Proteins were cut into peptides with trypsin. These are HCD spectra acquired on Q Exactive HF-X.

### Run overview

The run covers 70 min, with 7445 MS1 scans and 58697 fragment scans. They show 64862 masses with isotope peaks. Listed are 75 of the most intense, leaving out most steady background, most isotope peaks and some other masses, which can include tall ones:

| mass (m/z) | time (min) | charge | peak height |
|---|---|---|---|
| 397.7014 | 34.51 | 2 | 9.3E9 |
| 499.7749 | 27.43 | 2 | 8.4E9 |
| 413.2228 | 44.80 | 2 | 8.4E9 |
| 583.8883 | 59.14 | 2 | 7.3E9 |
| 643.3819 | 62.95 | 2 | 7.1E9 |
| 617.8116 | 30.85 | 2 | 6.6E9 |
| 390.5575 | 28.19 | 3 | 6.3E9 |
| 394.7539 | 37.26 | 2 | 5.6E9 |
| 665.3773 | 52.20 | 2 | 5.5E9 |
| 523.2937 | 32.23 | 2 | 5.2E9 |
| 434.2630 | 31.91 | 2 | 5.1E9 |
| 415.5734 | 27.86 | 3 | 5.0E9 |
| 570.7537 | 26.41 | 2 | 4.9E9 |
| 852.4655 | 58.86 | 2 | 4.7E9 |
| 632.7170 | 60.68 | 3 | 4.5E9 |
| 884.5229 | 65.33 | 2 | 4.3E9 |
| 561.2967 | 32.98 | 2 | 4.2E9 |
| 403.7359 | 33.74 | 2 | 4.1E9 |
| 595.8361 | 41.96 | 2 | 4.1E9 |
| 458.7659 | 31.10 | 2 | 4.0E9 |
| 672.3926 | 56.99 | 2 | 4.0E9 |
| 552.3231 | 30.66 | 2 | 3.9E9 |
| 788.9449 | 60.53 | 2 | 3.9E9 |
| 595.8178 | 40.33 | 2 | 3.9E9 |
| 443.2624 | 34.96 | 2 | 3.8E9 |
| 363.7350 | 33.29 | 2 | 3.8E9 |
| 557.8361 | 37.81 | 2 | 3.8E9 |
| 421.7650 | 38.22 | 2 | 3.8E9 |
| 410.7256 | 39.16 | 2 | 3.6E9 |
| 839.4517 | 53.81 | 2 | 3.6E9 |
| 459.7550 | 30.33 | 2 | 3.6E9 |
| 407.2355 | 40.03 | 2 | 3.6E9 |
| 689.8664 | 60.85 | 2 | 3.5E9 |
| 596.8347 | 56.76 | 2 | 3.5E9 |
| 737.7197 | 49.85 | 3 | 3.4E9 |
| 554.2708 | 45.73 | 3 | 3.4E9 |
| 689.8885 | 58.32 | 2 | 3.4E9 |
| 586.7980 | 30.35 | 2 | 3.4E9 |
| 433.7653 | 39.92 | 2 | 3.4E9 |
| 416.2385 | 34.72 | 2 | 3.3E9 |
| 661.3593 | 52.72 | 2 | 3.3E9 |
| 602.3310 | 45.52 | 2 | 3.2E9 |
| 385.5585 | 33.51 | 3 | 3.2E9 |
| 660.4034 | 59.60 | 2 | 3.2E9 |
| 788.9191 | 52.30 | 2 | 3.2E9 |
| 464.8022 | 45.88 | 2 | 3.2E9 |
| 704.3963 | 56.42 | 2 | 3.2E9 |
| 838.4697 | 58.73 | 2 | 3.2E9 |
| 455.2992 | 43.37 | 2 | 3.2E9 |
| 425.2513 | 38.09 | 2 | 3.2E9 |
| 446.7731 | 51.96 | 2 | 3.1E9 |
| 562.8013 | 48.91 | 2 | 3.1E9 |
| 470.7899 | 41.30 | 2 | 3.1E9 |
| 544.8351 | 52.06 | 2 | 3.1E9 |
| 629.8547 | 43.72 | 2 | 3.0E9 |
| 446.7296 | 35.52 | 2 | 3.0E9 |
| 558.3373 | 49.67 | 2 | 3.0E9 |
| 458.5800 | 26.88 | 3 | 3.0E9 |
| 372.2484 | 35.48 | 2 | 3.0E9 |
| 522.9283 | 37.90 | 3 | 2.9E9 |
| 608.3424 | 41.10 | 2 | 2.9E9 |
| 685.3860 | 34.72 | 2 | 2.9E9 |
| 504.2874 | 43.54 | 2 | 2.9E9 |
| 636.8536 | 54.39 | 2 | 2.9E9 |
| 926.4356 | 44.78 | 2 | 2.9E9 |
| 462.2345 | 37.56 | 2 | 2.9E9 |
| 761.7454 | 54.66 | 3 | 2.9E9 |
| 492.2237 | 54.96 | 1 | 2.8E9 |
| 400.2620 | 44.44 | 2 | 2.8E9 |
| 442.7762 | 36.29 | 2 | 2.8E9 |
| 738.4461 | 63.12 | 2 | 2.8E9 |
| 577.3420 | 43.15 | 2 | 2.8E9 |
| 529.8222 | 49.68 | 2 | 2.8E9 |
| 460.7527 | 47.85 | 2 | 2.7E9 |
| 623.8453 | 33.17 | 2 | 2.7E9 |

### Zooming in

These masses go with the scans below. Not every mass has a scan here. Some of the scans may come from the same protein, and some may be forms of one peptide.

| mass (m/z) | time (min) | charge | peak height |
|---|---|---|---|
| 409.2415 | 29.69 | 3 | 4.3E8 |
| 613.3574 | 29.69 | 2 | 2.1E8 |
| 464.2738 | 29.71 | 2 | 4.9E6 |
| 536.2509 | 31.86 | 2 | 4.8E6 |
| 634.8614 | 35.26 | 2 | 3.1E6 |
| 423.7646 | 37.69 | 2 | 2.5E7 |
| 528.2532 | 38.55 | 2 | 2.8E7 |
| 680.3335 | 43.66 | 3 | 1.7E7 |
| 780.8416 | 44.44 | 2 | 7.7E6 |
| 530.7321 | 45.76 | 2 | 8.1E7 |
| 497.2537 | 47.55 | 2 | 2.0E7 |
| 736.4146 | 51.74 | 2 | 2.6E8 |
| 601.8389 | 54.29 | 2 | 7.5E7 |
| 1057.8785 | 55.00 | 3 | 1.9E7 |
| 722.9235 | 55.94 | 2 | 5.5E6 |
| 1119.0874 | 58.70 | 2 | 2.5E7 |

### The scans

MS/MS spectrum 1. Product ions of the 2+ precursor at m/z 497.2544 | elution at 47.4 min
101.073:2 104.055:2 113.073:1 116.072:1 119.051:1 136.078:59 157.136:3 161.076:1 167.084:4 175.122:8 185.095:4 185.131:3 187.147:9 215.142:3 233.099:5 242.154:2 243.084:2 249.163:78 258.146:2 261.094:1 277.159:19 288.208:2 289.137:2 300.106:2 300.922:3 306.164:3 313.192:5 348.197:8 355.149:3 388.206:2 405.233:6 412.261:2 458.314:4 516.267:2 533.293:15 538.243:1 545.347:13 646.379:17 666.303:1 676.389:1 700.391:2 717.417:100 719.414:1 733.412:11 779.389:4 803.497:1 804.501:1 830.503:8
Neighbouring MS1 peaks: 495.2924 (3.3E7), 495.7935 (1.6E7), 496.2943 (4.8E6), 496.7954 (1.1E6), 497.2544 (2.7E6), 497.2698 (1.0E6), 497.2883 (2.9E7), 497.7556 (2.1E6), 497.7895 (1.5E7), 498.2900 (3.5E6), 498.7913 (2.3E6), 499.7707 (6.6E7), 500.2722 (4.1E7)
Top candidate: EMGMSGLLR
Reliability: 0.90
From: Octanoyl-[GcvH]:protein N-octanoyltransferase (lipL, A0A1D2LSS1)
Annotation: y1 = 175.12 | y2 = 288.21 | y4 = 458.31 | y5 = 545.35 | y6 = 676.39 | y7 = 733.41 | b2 = 261.09 | b2-H2O = 243.08 | b3-H2O = 300.11 | a2 = 233.10 | immonium M = 104.06
Probable co-eluting peptide: YIALQVMR/2 at m/z 497.29, with b2 = 277.16 | y2 = 306.16 | b3 = 348.20 | y3 = 405.23 | y4 = 533.29 | y5 = 646.38 | y6 = 717.42 | y7 = 830.50

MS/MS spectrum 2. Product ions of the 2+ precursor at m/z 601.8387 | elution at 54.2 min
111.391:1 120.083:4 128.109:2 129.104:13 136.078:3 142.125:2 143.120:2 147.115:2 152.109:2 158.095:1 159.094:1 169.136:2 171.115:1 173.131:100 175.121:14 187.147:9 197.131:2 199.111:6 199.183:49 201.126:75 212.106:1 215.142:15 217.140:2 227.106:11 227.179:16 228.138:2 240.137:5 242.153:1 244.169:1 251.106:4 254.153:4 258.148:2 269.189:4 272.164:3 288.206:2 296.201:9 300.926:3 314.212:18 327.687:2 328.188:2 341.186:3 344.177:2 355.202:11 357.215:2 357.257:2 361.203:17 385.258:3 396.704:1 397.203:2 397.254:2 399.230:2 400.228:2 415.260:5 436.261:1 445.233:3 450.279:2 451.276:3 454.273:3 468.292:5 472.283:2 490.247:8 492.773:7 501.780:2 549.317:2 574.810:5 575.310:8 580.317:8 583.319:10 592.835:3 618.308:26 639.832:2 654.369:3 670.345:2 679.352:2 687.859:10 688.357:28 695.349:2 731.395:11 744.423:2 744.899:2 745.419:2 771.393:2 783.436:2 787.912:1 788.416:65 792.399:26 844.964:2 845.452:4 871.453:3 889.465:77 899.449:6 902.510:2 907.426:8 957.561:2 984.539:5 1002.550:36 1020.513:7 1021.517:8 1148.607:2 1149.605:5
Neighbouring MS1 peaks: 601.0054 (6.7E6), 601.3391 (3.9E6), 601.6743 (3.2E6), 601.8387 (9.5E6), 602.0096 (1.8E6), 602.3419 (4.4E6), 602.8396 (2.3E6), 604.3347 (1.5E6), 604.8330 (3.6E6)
Top candidate: SLLTGIQEWR
Reliability: 0.99
From: Octanoyl-[GcvH]:protein N-octanoyltransferase (lipL, A0A1D2LSS1)
Annotation: y1 = 175.12 | y2 = 361.20 | y3 = 490.25 | y4 = 618.31 | y5 = 731.40 | y6 = 788.42 | y7 = 889.47 | y7²⁺ = 445.23 | y8 = 1002.55 | y8²⁺ = 501.78 | b2 = 201.13 | b3 = 314.21 | b4 = 415.26 | b5 = 472.28 | y1-NH3 = 158.10 | y2-NH3 = 344.18 | y6-NH3 = 771.39 | y7-H2O = 871.45 | y8-H2O = 984.54 | y8-H2O²⁺ = 492.77 | y9-H2O²⁺ = 549.32 | b3-H2O = 296.20 | b4-H2O = 397.25 | b5-H2O = 454.27 | a2 = 173.13 | precursor-H2O²⁺ = 592.84 | int GI-CO = 143.12 | int GI = 171.12 | int LT-CO = 187.15 | int LT-H2O = 197.13 | int LL-CO = 199.18 | int LT = 215.14 | int LL = 227.18 | int IQ = 242.15 | int LTG-H2O = 254.15 | int LTG = 272.16 | immonium W = 159.09

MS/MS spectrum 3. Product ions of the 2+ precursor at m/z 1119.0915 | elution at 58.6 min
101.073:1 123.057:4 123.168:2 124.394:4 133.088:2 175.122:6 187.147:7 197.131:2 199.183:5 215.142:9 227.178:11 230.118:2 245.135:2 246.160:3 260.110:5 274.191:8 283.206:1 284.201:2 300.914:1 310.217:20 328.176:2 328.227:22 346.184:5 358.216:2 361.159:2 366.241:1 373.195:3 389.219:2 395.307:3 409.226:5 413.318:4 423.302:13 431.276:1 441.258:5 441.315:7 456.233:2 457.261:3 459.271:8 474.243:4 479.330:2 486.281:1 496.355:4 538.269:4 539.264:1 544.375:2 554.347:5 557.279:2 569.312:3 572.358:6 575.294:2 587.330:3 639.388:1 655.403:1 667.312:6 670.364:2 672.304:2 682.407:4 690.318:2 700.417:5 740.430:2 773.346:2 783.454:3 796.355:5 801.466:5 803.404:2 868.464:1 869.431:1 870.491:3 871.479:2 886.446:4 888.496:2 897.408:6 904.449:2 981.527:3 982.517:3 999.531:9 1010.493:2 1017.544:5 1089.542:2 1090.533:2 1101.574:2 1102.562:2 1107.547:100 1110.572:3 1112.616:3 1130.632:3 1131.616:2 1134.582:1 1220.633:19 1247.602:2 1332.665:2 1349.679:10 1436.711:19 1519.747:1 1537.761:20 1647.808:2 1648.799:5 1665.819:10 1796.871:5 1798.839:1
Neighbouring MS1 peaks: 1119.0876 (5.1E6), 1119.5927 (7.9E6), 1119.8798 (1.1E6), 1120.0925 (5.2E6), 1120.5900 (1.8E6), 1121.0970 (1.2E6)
Top candidate: LLTLMQTSEIPLTEEEYAR
Reliability: 0.99
From: Octanoyl-[GcvH]:protein N-octanoyltransferase (lipL, A0A1D2LSS1)
Annotation: y1 = 175.12 | y2 = 246.16 | y3 = 409.23 | y4 = 538.27 | y5 = 667.31 | y6 = 796.36 | y7 = 897.41 | y8 = 1010.49 | y9 = 1107.55 | y10 = 1220.63 | y11 = 1349.68 | y12 = 1436.71 | y13 = 1537.76 | y14 = 1665.82 | y15 = 1796.87 | b2 = 227.18 | b3 = 328.23 | b4 = 441.32 | b5 = 572.36 | b6 = 700.42 | b7 = 801.47 | b8 = 888.50 | b9 = 1017.54 | b10 = 1130.63 | y9-H2O = 1089.54 | y13-H2O = 1519.75 | y14-H2O = 1647.81 | y14-NH3 = 1648.80 | b3-H2O = 310.22 | b4-H2O = 423.30 | b5-H2O = 554.35 | b6-H2O = 682.41 | b7-H2O = 783.45 | b8-H2O = 870.49 | b8-NH3 = 871.48 | b9-H2O = 999.53 | b10-H2O = 1112.62 | a2 = 199.18 | a4 = 413.32 | precursor-NH3²⁺ = 1110.57 | int LT-CO = 187.15 | int LT-H2O = 197.13 | int LT = 215.14 | int QT = 230.12 | int LM = 245.14 | int MQ = 260.11 | int TLM-H2O = 328.18 | int TLM = 346.18 | int MQT = 361.16 | int LMQ = 373.20 | int LTLM = 459.27 | int TLMQ = 474.24 | immonium Q = 101.07

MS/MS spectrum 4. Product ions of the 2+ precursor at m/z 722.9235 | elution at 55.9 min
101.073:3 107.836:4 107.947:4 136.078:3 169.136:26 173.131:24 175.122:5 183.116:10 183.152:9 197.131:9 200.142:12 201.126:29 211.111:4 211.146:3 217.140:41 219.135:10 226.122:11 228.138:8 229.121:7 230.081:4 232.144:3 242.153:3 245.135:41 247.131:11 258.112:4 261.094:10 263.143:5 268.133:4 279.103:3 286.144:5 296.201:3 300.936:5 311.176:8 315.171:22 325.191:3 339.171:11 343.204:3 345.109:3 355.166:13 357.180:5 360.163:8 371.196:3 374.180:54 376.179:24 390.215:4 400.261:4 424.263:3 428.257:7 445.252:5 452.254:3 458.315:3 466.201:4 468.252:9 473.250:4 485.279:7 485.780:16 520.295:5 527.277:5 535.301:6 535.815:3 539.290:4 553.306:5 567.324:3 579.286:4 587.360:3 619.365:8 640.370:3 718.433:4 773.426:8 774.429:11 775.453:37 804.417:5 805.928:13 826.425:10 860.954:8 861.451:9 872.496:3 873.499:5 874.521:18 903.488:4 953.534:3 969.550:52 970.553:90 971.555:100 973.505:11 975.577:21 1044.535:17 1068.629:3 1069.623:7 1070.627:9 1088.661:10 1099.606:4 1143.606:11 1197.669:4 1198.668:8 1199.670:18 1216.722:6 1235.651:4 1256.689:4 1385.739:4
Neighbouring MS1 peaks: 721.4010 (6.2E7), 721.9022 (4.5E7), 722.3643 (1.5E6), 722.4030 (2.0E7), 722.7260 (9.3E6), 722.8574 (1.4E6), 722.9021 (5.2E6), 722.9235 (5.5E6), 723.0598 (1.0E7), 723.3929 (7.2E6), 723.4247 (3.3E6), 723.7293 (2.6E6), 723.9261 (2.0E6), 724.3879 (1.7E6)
Top candidate: EVGALTVGVVTRPF
Reliability: 0.99
From: Cell division protein FtsZ (ftsZ, A0A1D2K4K9)
Annotation: y2 = 263.14 | y4 = 520.30 | y5 = 619.37 | y6 = 718.43 | y7 = 775.45 | y8 = 874.52 | y9 = 975.58 | y10 = 1088.66 | y12 = 1216.72 | b2 = 229.12 | b3 = 286.14 | b4 = 357.18 | b2-H2O = 211.11 | b3-H2O = 268.13 | b4-H2O = 339.17 | b5-H2O = 452.25 | b6-H2O = 553.31 | a2 = 201.13

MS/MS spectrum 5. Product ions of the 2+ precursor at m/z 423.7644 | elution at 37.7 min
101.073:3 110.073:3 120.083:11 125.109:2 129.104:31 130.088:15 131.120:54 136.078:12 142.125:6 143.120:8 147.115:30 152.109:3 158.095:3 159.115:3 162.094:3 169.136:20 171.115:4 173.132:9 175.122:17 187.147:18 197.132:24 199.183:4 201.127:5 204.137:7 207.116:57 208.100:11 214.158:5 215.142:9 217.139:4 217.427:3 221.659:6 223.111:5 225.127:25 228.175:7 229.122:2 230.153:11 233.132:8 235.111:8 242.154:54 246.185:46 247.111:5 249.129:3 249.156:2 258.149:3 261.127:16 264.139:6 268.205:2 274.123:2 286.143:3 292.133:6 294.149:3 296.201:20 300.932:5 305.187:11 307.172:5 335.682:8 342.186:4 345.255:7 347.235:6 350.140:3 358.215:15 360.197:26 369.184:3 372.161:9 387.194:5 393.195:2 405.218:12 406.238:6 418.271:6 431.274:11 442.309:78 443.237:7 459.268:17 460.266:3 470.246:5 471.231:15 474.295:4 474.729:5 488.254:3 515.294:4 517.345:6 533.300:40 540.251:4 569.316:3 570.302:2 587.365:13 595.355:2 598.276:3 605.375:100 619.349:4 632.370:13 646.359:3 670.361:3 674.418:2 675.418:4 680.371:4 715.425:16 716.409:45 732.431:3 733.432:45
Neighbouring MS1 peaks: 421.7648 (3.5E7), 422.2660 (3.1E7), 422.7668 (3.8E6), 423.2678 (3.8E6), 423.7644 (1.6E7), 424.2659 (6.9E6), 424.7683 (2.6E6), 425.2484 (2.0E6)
Top candidate: IQYPVVK
Reliability: 0.99
From: Octanoyl-[GcvH]:protein N-octanoyltransferase (lipL, A0A1D2LSS1)
Annotation: y1 = 147.12 | y2 = 246.19 | y3 = 345.26 | y4 = 442.31 | y4²⁺ = 221.66 | y5 = 605.38 | y6 = 733.43 | b2 = 242.15 | b3 = 405.22 | y1-H2O = 129.10 | y1-NH3 = 130.09 | y2-H2O = 228.18 | y6-NH3 = 716.41 | b2-NH3 = 225.13 | a2 = 214.16 | int PVV = 296.20 | int YPV = 360.20 | int YPVV = 459.27 | int QYPV = 488.25 | immonium Q = 101.07 | immonium Y = 136.08

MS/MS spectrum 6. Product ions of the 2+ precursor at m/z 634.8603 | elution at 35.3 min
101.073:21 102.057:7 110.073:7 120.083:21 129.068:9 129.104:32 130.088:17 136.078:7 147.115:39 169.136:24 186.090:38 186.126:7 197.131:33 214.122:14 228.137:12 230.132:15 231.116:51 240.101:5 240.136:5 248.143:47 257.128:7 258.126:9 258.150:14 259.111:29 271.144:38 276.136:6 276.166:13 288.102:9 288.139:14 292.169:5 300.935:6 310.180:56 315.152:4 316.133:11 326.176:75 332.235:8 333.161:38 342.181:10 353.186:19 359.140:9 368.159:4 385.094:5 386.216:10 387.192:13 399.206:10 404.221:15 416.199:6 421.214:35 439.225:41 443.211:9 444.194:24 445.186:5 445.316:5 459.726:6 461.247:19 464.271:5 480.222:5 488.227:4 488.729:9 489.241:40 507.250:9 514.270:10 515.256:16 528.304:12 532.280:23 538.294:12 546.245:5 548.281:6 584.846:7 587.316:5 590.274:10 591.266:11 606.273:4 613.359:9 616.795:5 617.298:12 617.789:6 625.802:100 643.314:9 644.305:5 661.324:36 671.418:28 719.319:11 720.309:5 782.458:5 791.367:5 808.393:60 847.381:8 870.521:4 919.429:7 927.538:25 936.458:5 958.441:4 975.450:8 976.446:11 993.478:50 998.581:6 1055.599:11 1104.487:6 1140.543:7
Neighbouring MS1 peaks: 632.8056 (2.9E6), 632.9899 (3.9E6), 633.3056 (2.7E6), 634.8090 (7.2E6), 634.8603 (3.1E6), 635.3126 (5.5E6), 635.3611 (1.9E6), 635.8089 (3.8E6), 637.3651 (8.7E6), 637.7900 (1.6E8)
Top candidate: (carb)-GLGAGAQPEIGKK
Reliability: 0.85
From: Cell division protein FtsZ (ftsZ, A0A1D2K4K9)
Annotation: y1 = 147.12 | y3 = 332.24 | y4 = 445.32 | y6 = 671.42 | y8 = 870.52 | y9 = 927.54 | y9²⁺ = 464.27 | y10 = 998.58 | y11 = 1055.60 | y11²⁺ = 528.30 | y12²⁺ = 584.85 | b2 = 214.12 | b3 = 271.14 | b4 = 342.18 | b5 = 399.21 | y1-H2O = 129.10 | y1-NH3 = 130.09 | y7-NH3 = 782.46 | a2 = 186.13 | immonium Q = 101.07 | immonium E = 102.06

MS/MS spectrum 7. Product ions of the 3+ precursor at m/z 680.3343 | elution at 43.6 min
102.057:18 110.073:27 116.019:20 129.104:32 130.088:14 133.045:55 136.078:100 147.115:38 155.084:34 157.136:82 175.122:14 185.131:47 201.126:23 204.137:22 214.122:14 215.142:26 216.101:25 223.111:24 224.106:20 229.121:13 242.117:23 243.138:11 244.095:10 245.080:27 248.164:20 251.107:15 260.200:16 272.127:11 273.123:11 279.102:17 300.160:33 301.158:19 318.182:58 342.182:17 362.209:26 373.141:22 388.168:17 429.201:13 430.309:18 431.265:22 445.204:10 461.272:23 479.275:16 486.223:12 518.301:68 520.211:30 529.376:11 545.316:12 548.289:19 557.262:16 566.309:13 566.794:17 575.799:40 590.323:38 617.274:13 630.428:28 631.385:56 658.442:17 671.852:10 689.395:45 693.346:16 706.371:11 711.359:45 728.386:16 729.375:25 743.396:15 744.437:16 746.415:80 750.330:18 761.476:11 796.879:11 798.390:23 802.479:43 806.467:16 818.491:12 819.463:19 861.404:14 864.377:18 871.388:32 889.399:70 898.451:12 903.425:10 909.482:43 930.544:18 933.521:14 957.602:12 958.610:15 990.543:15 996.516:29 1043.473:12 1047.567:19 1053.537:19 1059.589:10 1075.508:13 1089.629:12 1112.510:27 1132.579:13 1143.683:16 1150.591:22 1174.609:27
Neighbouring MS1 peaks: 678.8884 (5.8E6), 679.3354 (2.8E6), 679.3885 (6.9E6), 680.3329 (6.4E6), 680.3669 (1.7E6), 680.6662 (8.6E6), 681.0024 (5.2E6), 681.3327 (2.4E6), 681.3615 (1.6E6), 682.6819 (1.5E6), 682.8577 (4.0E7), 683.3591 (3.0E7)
Top candidate: EIVHSYC(cam)PGSYDLSINGK
Reliability: 0.99
From: Octanoyl-[GcvH]:protein N-octanoyltransferase (lipL, A0A1D2LSS1)
Annotation: y1 = 147.12 | y2 = 204.14 | y3 = 318.18 | y4 = 431.27 | y5 = 518.30 | y6 = 631.39 | y7 = 746.42 | y8 = 909.48 | y9 = 996.52 | y10 = 1053.54 | y11 = 1150.59 | y11²⁺ = 575.80 | b2 = 243.14 | b7 = 889.40 | b7²⁺ = 445.20 | b9 = 1043.47 | b15²⁺ = 861.40 | y1-H2O = 129.10 | y1-NH3 = 130.09 | y3-NH3 = 301.16 | y11-H2O = 1132.58 | y11-H2O²⁺ = 566.79 | b5-H2O = 548.29 | b6-H2O = 711.36 | b7-H2O = 871.39 | b10-H2O = 1112.51 | a1 = 102.06 | a2 = 215.14 | int PG = 155.08 | int LS = 201.13 | int SY-CO = 223.11 | int PGS-H2O = 224.11 | int DL = 229.12 | int PGS = 242.12 | int SY = 251.11 | int YD = 279.10 | int HSY = 388.17 | int PGSYD = 520.21 | immonium H = 110.07 | immonium C(cam) = 133.05 | immonium Y = 136.08
Probable co-eluting peptide: ALDEQLVEVNTK/2 at m/z 679.87, with b2 = 185.13 | y2 = 248.16 | b3 = 300.16 | y3 = 362.21 | b4 = 429.20 | b5 = 557.26 | y5 = 590.32 | y6 = 689.40 | y7 = 802.48 | y8 = 930.54 | y9 = 1059.59 | y10 = 1174.61

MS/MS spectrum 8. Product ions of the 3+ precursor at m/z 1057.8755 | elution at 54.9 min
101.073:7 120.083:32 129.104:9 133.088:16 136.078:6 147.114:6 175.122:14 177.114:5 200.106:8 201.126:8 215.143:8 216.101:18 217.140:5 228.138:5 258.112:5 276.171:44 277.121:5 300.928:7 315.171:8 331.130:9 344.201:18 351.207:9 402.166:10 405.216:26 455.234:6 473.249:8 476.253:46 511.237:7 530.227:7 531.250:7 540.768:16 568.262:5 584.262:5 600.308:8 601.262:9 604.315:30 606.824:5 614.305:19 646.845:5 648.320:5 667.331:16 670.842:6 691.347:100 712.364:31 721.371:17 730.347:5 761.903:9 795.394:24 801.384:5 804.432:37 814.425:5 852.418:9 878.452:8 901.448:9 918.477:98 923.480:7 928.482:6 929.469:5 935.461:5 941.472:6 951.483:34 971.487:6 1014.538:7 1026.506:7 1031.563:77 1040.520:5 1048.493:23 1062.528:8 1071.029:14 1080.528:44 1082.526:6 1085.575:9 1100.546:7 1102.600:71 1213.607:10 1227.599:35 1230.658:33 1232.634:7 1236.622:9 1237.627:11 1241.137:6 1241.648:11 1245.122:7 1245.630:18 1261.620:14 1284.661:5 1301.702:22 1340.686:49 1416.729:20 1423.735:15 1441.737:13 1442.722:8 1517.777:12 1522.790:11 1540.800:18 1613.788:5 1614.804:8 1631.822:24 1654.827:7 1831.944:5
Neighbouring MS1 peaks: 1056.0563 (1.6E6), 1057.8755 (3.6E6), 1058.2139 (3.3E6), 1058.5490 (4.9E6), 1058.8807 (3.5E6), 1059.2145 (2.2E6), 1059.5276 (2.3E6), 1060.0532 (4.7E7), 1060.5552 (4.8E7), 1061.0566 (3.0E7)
Top candidate: MIEHGVQGVEFITVNTDAQALNLSQAETR
Reliability: 0.99
From: Cell division protein FtsZ (ftsZ, A0A1D2K4K9)
Annotation: y1 = 175.12 | y2 = 276.17 | y3 = 405.22 | y4 = 476.25 | y5 = 604.32 | y6 = 691.35 | y7 = 804.43 | y8 = 918.48 | y9 = 1031.56 | y10 = 1102.60 | y11 = 1230.66 | y12 = 1301.70 | y13 = 1416.73 | y14 = 1517.78 | y15 = 1631.82 | y17 = 1831.94 | b4 = 511.24 | b5 = 568.26 | b6 = 667.33 | b7 = 795.39 | b8 = 852.42 | b9 = 951.48 | b10 = 1080.53 | b10²⁺ = 540.77 | b11 = 1227.60 | b11²⁺ = 614.31 | b12 = 1340.69 | b12²⁺ = 670.84 | b13 = 1441.74 | b13²⁺ = 721.37 | b14 = 1540.80 | b16²⁺ = 878.45 | b18²⁺ = 971.49 | b20²⁺ = 1071.03 | b23²⁺ = 1241.14 | b24²⁺ = 1284.66 | y8-NH3 = 901.45 | y9-NH3 = 1014.54 | y10-NH3 = 1085.58 | y11-H2O²⁺ = 606.82 | y15-NH3 = 1614.80 | b13-H2O = 1423.74 | b13-H2O²⁺ = 712.36 | b14-H2O = 1522.79 | b14-H2O²⁺ = 761.90 | b19-H2O²⁺ = 1026.51 | b20-NH3²⁺ = 1062.53 | b23-NH3²⁺ = 1232.63 | a2 = 217.14 | int AQ = 200.11 | int TV = 201.13 | int IT = 215.14 | int NT = 216.10 | int VQ = 228.14 | int EF = 277.12 | int TVN = 315.17 | int NTD = 331.13 | int NTDA = 402.17 | immonium Q = 101.07 | immonium F = 120.08 | b23²⁺ iso1 = 1241.65

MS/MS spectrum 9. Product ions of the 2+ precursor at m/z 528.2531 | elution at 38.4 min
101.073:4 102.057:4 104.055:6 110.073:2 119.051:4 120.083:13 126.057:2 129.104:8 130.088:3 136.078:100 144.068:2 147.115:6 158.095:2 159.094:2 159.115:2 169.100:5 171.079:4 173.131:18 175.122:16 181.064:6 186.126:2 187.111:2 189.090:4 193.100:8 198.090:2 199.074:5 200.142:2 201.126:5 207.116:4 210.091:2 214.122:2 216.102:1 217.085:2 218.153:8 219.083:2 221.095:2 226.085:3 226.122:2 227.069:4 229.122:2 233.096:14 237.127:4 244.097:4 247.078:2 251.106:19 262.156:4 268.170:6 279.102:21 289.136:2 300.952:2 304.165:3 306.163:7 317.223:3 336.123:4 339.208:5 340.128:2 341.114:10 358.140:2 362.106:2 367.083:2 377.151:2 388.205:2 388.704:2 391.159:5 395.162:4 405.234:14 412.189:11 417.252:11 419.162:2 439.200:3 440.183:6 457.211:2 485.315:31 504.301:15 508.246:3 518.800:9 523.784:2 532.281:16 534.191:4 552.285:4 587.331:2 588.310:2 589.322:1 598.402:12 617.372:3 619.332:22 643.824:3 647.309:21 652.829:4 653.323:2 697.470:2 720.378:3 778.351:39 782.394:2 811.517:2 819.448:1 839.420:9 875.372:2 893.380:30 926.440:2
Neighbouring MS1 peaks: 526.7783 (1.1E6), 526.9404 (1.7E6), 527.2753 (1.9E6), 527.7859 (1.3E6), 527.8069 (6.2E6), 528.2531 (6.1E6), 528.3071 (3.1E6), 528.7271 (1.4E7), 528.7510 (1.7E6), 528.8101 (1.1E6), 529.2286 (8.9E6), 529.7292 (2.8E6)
Top candidate: ESGYDVVMR
Reliability: 0.99
From: Octanoyl-[GcvH]:protein N-octanoyltransferase (lipL, A0A1D2LSS1)
Annotation: y1 = 175.12 | y2 = 306.16 | y3 = 405.23 | y4 = 504.30 | y5 = 619.33 | y6 = 782.39 | y7 = 839.42 | b2 = 217.09 | y1-NH3 = 158.10 | y2-NH3 = 289.14 | y3-NH3 = 388.21 | b2-H2O = 199.07 | b4-H2O = 419.16 | b5-H2O = 534.19 | a1 = 102.06 | a2 = 189.09 | int GYD = 336.12 | immonium M = 104.06 | immonium Y = 136.08
Probable co-eluting peptide: QDNVIPAVAK/2 at m/z 527.81, with y1 = 147.12 | y2 = 218.15 | b2 = 244.10 | y3 = 317.22 | b3 = 358.14 | b4 = 457.21 | y5 = 485.32 | y6 = 598.40 | y7 = 697.47 | y8 = 811.52

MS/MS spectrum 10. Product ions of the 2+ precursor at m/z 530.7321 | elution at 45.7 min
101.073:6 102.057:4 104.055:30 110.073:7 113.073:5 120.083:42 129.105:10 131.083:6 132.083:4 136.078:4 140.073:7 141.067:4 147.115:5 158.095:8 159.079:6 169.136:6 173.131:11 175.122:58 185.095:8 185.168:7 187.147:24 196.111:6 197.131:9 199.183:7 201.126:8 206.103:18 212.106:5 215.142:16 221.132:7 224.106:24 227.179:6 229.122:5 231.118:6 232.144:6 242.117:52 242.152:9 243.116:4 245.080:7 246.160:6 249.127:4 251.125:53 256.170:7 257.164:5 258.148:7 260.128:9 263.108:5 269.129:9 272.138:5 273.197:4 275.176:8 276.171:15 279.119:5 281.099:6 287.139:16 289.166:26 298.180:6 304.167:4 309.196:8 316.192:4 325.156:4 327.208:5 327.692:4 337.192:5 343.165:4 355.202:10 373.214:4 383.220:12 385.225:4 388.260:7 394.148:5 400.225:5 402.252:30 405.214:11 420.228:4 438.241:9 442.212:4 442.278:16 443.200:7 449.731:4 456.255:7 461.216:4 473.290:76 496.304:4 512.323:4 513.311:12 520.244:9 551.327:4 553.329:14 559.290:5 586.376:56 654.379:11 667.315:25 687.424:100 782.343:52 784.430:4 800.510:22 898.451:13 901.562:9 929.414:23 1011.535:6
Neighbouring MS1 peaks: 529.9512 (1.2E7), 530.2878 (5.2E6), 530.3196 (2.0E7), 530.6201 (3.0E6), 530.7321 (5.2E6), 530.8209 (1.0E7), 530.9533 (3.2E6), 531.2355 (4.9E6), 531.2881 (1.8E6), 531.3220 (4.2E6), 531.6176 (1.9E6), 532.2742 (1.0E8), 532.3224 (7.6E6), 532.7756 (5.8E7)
Top candidate: MFDFDETR
Reliability: 0.99
From: Cell division protein FtsZ (ftsZ, A0A1D2K4K9)
Annotation: y1 = 175.12 | y2 = 276.17 | y3 = 405.21 | y4 = 520.24 | y5 = 667.32 | y6 = 782.34 | y7 = 929.41 | b2 = 279.12 | b3 = 394.15 | y1-NH3 = 158.10 | y5-H2O²⁺ = 325.16 | a2 = 251.13 | immonium E = 102.06 | immonium M = 104.06 | immonium F = 120.08
Probable co-eluting peptide: GTTLTIAIGGR/2 at m/z 530.32, with b2 = 159.08 | y2 = 232.14 | b3 = 260.13 | y3 = 289.17 | b4 = 373.21 | y4 = 402.25 | y5 = 473.29 | y6 = 586.38 | y7 = 687.42 | y8 = 800.51 | y9 = 901.56

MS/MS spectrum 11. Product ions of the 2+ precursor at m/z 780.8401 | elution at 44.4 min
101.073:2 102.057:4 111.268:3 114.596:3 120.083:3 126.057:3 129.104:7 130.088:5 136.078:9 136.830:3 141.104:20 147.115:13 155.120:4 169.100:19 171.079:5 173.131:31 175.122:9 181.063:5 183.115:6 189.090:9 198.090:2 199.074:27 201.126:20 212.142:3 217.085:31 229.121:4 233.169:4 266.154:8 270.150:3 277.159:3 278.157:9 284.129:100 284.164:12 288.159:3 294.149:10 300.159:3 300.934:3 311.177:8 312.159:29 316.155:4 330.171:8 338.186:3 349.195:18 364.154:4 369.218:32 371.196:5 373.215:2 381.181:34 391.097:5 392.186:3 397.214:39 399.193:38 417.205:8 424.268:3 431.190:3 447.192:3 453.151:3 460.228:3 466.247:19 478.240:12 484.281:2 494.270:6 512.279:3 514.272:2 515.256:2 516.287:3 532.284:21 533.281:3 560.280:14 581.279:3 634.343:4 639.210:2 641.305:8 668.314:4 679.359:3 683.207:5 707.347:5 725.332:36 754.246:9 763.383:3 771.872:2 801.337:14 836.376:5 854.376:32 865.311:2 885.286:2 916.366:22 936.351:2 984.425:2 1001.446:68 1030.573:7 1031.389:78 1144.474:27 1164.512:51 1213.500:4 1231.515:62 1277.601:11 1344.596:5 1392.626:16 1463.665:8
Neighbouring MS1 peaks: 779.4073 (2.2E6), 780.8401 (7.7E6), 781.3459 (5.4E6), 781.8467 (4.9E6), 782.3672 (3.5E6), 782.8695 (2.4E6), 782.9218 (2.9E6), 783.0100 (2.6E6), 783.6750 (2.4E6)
Top candidate: ESISIDDC(cam)YEAMK
Reliability: 0.99
From: Octanoyl-[GcvH]:protein N-octanoyltransferase (lipL, A0A1D2LSS1)
Annotation: y1 = 147.12 | y2 = 278.16 | y3 = 349.20 | y4 = 478.24 | y5 = 641.31 | y6 = 801.34 | y7 = 916.37 | y8 = 1031.39 | y9 = 1144.47 | y10 = 1231.52 | y11 = 1344.60 | b2 = 217.09 | b3 = 330.17 | b4 = 417.21 | y1-H2O = 129.10 | y1-NH3 = 130.09 | y4-H2O = 460.23 | y10-H2O = 1213.50 | b2-H2O = 199.07 | b3-H2O = 312.16 | b4-H2O = 399.19 | b5-H2O = 512.28 | a1 = 102.06 | a2 = 189.09 | int SIS-H2O = 270.15 | int SIS = 288.16 | int SID = 316.16 | int YEA = 364.15 | int DDC(cam) = 391.10 | int C(cam)YE = 453.15 | immonium Y = 136.08

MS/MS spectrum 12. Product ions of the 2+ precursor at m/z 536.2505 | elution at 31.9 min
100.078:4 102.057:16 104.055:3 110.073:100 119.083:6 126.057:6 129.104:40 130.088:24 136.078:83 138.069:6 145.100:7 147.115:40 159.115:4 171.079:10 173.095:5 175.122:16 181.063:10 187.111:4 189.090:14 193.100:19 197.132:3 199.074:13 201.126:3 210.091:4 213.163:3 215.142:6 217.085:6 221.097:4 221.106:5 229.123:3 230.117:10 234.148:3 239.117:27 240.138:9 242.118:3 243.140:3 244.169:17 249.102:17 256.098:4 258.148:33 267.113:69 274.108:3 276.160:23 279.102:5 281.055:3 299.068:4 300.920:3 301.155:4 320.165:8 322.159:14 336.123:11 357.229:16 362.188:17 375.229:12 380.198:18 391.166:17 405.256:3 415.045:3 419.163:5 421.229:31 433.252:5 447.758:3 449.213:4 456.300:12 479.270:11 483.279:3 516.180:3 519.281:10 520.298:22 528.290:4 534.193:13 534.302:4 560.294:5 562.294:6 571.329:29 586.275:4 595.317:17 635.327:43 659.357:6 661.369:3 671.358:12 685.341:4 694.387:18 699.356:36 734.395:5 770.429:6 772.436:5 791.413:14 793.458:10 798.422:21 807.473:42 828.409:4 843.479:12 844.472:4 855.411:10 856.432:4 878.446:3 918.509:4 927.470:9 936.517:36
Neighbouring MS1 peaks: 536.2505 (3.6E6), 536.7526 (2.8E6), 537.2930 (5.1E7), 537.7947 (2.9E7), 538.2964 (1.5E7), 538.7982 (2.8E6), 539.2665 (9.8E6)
Compared with scan 9, this peptide measures about 15.99 Da heavier. The peaks in common include that scan's b2 and y1. Moved by the same mass: that scan's y2 to 322.16, y3 to 421.23, y4 to 520.30, y5 to 635.33, y7 to 855.41.
Top candidate: ESGYDVVM(ox)R
Reliability: 0.99
From: Octanoyl-[GcvH]:protein N-octanoyltransferase (lipL, A0A1D2LSS1)
Annotation: y1 = 175.12 | y2 = 322.16 | y3 = 421.23 | y4 = 520.30 | y5 = 635.33 | y7 = 855.41 | b2 = 217.09 | b3 = 274.11 | y3-CH4SO = 357.23 | y4-CH4SO = 456.30 | y5-CH4SO = 571.33 | y6-CH4SO = 734.40 | y7-CH4SO = 791.41 | y8-CH4SO = 878.45 | b2-H2O = 199.07 | b3-H2O = 256.10 | b4-H2O = 419.16 | b5-H2O = 534.19 | a1 = 102.06 | a2 = 189.09 | int GYD = 336.12 | immonium M = 104.06 | immonium Y = 136.08

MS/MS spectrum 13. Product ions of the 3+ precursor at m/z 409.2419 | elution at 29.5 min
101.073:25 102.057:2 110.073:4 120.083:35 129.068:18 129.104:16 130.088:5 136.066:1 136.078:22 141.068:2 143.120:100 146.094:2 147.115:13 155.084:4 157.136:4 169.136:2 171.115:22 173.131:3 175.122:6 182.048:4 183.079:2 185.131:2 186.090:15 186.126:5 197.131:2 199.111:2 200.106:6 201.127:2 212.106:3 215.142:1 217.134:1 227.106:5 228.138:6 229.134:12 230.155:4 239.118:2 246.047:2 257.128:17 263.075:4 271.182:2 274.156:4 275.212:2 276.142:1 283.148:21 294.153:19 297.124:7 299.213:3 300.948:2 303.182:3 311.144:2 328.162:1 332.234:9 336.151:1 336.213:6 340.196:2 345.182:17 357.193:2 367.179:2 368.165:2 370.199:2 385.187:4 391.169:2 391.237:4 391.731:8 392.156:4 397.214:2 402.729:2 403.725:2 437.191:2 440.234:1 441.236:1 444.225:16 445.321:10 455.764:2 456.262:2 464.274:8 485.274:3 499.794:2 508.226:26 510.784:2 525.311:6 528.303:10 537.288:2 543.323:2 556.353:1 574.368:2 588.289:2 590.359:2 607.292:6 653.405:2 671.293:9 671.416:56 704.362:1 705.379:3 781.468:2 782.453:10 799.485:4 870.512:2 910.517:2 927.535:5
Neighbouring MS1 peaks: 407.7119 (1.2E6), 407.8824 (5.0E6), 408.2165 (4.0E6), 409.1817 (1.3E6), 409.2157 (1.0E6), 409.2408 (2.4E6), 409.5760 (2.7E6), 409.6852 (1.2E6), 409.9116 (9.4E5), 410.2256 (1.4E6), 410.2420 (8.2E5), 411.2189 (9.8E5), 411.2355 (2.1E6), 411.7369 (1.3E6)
Relative to scan 6, this peptide measures about 43.00 Da lighter. Recurring here: that scan's y1, y3, y4, y6, y8, y9, y9²⁺ and y11²⁺. Shifted by that mass: scan 6's b2 to 171.12, b3 to 228.14.
Top candidate: GLGAGAQPEIGKK
Reliability: 0.99
From: Cell division protein FtsZ (ftsZ, A0A1D2K4K9)
Annotation: y1 = 147.12 | y2 = 275.21 | y3 = 332.23 | y4 = 445.32 | y5 = 574.37 | y6 = 671.42 | y6²⁺ = 336.21 | y7 = 799.49 | y8 = 870.51 | y9 = 927.54 | y9²⁺ = 464.27 | y10²⁺ = 499.79 | y11²⁺ = 528.30 | b2 = 171.12 | b3 = 228.14 | y1-H2O = 129.10 | y1-NH3 = 130.09 | y5-H2O = 556.35 | y6-H2O = 653.41 | y7-H2O = 781.47 | y7-NH3 = 782.45 | y7-H2O²⁺ = 391.24 | y7-NH3²⁺ = 391.73 | y9-NH3 = 910.52 | y9-NH3²⁺ = 455.76 | b7-H2O = 537.29 | a2 = 143.12 | int GAG = 186.09 | int AGA = 200.11 | int GAQ = 257.13 | int IGK = 299.21 | int PEIG = 397.21 | int PEIGK = 525.31 | immonium Q = 101.07 | immonium E = 102.06 | y9-NH3²⁺ iso1 = 456.26

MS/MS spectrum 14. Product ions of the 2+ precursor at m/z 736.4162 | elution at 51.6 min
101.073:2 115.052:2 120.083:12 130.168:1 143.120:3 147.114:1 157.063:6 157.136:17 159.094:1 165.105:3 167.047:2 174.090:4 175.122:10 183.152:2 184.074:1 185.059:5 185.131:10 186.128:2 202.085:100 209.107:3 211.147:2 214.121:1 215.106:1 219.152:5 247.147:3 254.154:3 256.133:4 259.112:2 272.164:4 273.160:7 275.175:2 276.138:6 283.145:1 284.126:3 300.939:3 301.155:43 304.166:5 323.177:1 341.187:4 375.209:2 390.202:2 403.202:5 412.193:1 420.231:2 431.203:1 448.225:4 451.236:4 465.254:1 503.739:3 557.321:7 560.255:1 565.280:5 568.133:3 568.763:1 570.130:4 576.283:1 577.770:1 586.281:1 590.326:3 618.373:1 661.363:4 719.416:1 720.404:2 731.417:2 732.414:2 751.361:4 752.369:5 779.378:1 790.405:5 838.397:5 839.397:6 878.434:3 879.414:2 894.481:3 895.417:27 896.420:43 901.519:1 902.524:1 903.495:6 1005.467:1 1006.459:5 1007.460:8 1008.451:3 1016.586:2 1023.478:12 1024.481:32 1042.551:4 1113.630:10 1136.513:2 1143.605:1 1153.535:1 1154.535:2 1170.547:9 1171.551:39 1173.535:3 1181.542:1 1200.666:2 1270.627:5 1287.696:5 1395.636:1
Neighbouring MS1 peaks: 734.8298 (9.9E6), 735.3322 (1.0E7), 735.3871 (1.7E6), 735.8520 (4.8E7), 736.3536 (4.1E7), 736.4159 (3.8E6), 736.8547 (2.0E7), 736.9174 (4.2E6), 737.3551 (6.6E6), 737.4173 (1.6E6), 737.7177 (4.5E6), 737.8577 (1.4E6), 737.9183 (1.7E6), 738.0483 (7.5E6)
Top candidate: AISSPLLEASIDGAK
Reliability: 0.90
From: Cell division protein FtsZ (ftsZ, A0A1D2K4K9)
Annotation: y1 = 147.11 | y3 = 275.18 | y4 = 390.20 | y6 = 590.33 | y7 = 661.36 | y8 = 790.41 | y9 = 903.50 | y10 = 1016.59 | y11 = 1113.63 | y11²⁺ = 557.32 | y12 = 1200.67 | y13 = 1287.70 | b2 = 185.13 | b3 = 272.16 | b3-H2O = 254.15 | b4-H2O = 341.19 | a2 = 157.14

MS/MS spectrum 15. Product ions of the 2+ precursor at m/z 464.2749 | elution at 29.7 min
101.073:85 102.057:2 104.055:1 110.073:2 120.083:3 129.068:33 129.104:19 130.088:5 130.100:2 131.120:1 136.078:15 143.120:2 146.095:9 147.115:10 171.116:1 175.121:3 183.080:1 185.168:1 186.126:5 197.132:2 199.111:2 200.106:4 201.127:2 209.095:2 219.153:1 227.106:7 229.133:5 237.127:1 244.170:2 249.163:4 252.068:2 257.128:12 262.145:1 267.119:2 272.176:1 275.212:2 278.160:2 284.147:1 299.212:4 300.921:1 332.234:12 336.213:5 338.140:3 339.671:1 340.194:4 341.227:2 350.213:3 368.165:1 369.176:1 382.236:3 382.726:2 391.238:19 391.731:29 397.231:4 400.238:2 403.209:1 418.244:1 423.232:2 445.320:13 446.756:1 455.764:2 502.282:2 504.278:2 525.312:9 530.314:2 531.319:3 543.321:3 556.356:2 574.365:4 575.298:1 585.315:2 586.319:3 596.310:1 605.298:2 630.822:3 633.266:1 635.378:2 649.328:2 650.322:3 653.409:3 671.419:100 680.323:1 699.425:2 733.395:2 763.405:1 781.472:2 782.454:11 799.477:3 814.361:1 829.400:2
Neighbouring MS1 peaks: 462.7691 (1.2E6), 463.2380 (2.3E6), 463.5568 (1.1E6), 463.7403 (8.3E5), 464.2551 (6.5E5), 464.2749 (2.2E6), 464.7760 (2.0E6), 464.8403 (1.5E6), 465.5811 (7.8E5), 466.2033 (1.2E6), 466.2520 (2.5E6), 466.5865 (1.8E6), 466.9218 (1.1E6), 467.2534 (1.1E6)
Relative to scan 13, this peptide measures about 298.17 Da lighter. The two peak together, so the shorter may have broken off the longer in the ion source. Recurring here: that scan's y1, y2, y3, y4, y5, y6, y6²⁺ and y7.
Top candidate: GAQPEIGKK
Reliability: 0.99
From: Cell division protein FtsZ (ftsZ, A0A1D2K4K9)
Annotation: y1 = 147.12 | y2 = 275.21 | y3 = 332.23 | y4 = 445.32 | y5 = 574.37 | y6 = 671.42 | y6²⁺ = 336.21 | y7 = 799.48 | b2 = 129.07 | b3 = 257.13 | b6 = 596.31 | y1-H2O = 129.10 | y1-NH3 = 130.09 | y5-H2O = 556.36 | y6-H2O = 653.41 | y7-H2O = 781.47 | y7-NH3 = 782.45 | y7-H2O²⁺ = 391.24 | y7-NH3²⁺ = 391.73 | a2 = 101.07 | a3 = 229.13 | precursor-NH3²⁺ = 455.76 | int IG-CO = 143.12 | int IG = 171.12 | int GK = 186.13 | int PE-CO = 199.11 | int AQ = 200.11 | int PE-H2O = 209.10 | int PE = 227.11 | int IGK = 299.21 | int PEI = 340.19 | int PEIGK = 525.31 | immonium E = 102.06

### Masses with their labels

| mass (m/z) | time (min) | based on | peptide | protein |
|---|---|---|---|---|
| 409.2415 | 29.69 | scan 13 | GLGAGAQPEIGKK | ftsZ |
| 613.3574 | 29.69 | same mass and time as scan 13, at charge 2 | GLGAGAQPEIGKK | ftsZ |
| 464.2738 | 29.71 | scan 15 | GAQPEIGKK | ftsZ |
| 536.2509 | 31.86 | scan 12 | ESGYDVVM(ox)R | lipL |
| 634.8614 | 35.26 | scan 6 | (carb)-GLGAGAQPEIGKK | ftsZ |
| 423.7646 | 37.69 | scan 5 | IQYPVVK | lipL |
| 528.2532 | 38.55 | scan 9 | ESGYDVVMR | lipL |
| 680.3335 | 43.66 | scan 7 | EIVHSYC(cam)PGSYDLSINGK | lipL |
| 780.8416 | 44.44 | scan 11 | ESISIDDC(cam)YEAMK | lipL |
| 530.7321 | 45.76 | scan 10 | MFDFDETR | ftsZ |
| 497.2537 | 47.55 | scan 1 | EMGMSGLLR | lipL |
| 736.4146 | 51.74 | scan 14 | AISSPLLEASIDGAK | ftsZ |
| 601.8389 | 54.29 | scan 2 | SLLTGIQEWR | lipL |
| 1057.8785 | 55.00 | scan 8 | MIEHGVQGVEFITVNTDAQALNLSQAETR | ftsZ |
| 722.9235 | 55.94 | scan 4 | EVGALTVGVVTRPF | ftsZ |
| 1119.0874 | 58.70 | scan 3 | LLTLMQTSEIPLTEEEYAR | lipL |

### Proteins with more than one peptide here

- Scans 1, 2, 3, 5, 7, 9, 11 and 12: 7 peptides of Octanoyl-[GcvH]:protein N-octanoyltransferase (lipL, A0A1D2LSS1). These scans cover residues 2-11, 41-49, 78-86, 111-123, 141-158, 206-212 and 236-254 of its 272 residues.
- Scans 4, 6, 8, 10, 13, 14 and 15: 6 peptides of Cell division protein FtsZ (ftsZ, A0A1D2K4K9). These scans cover residues 1-8, 30-58, 68-80, 123-136 and 244-258 of its 376 residues.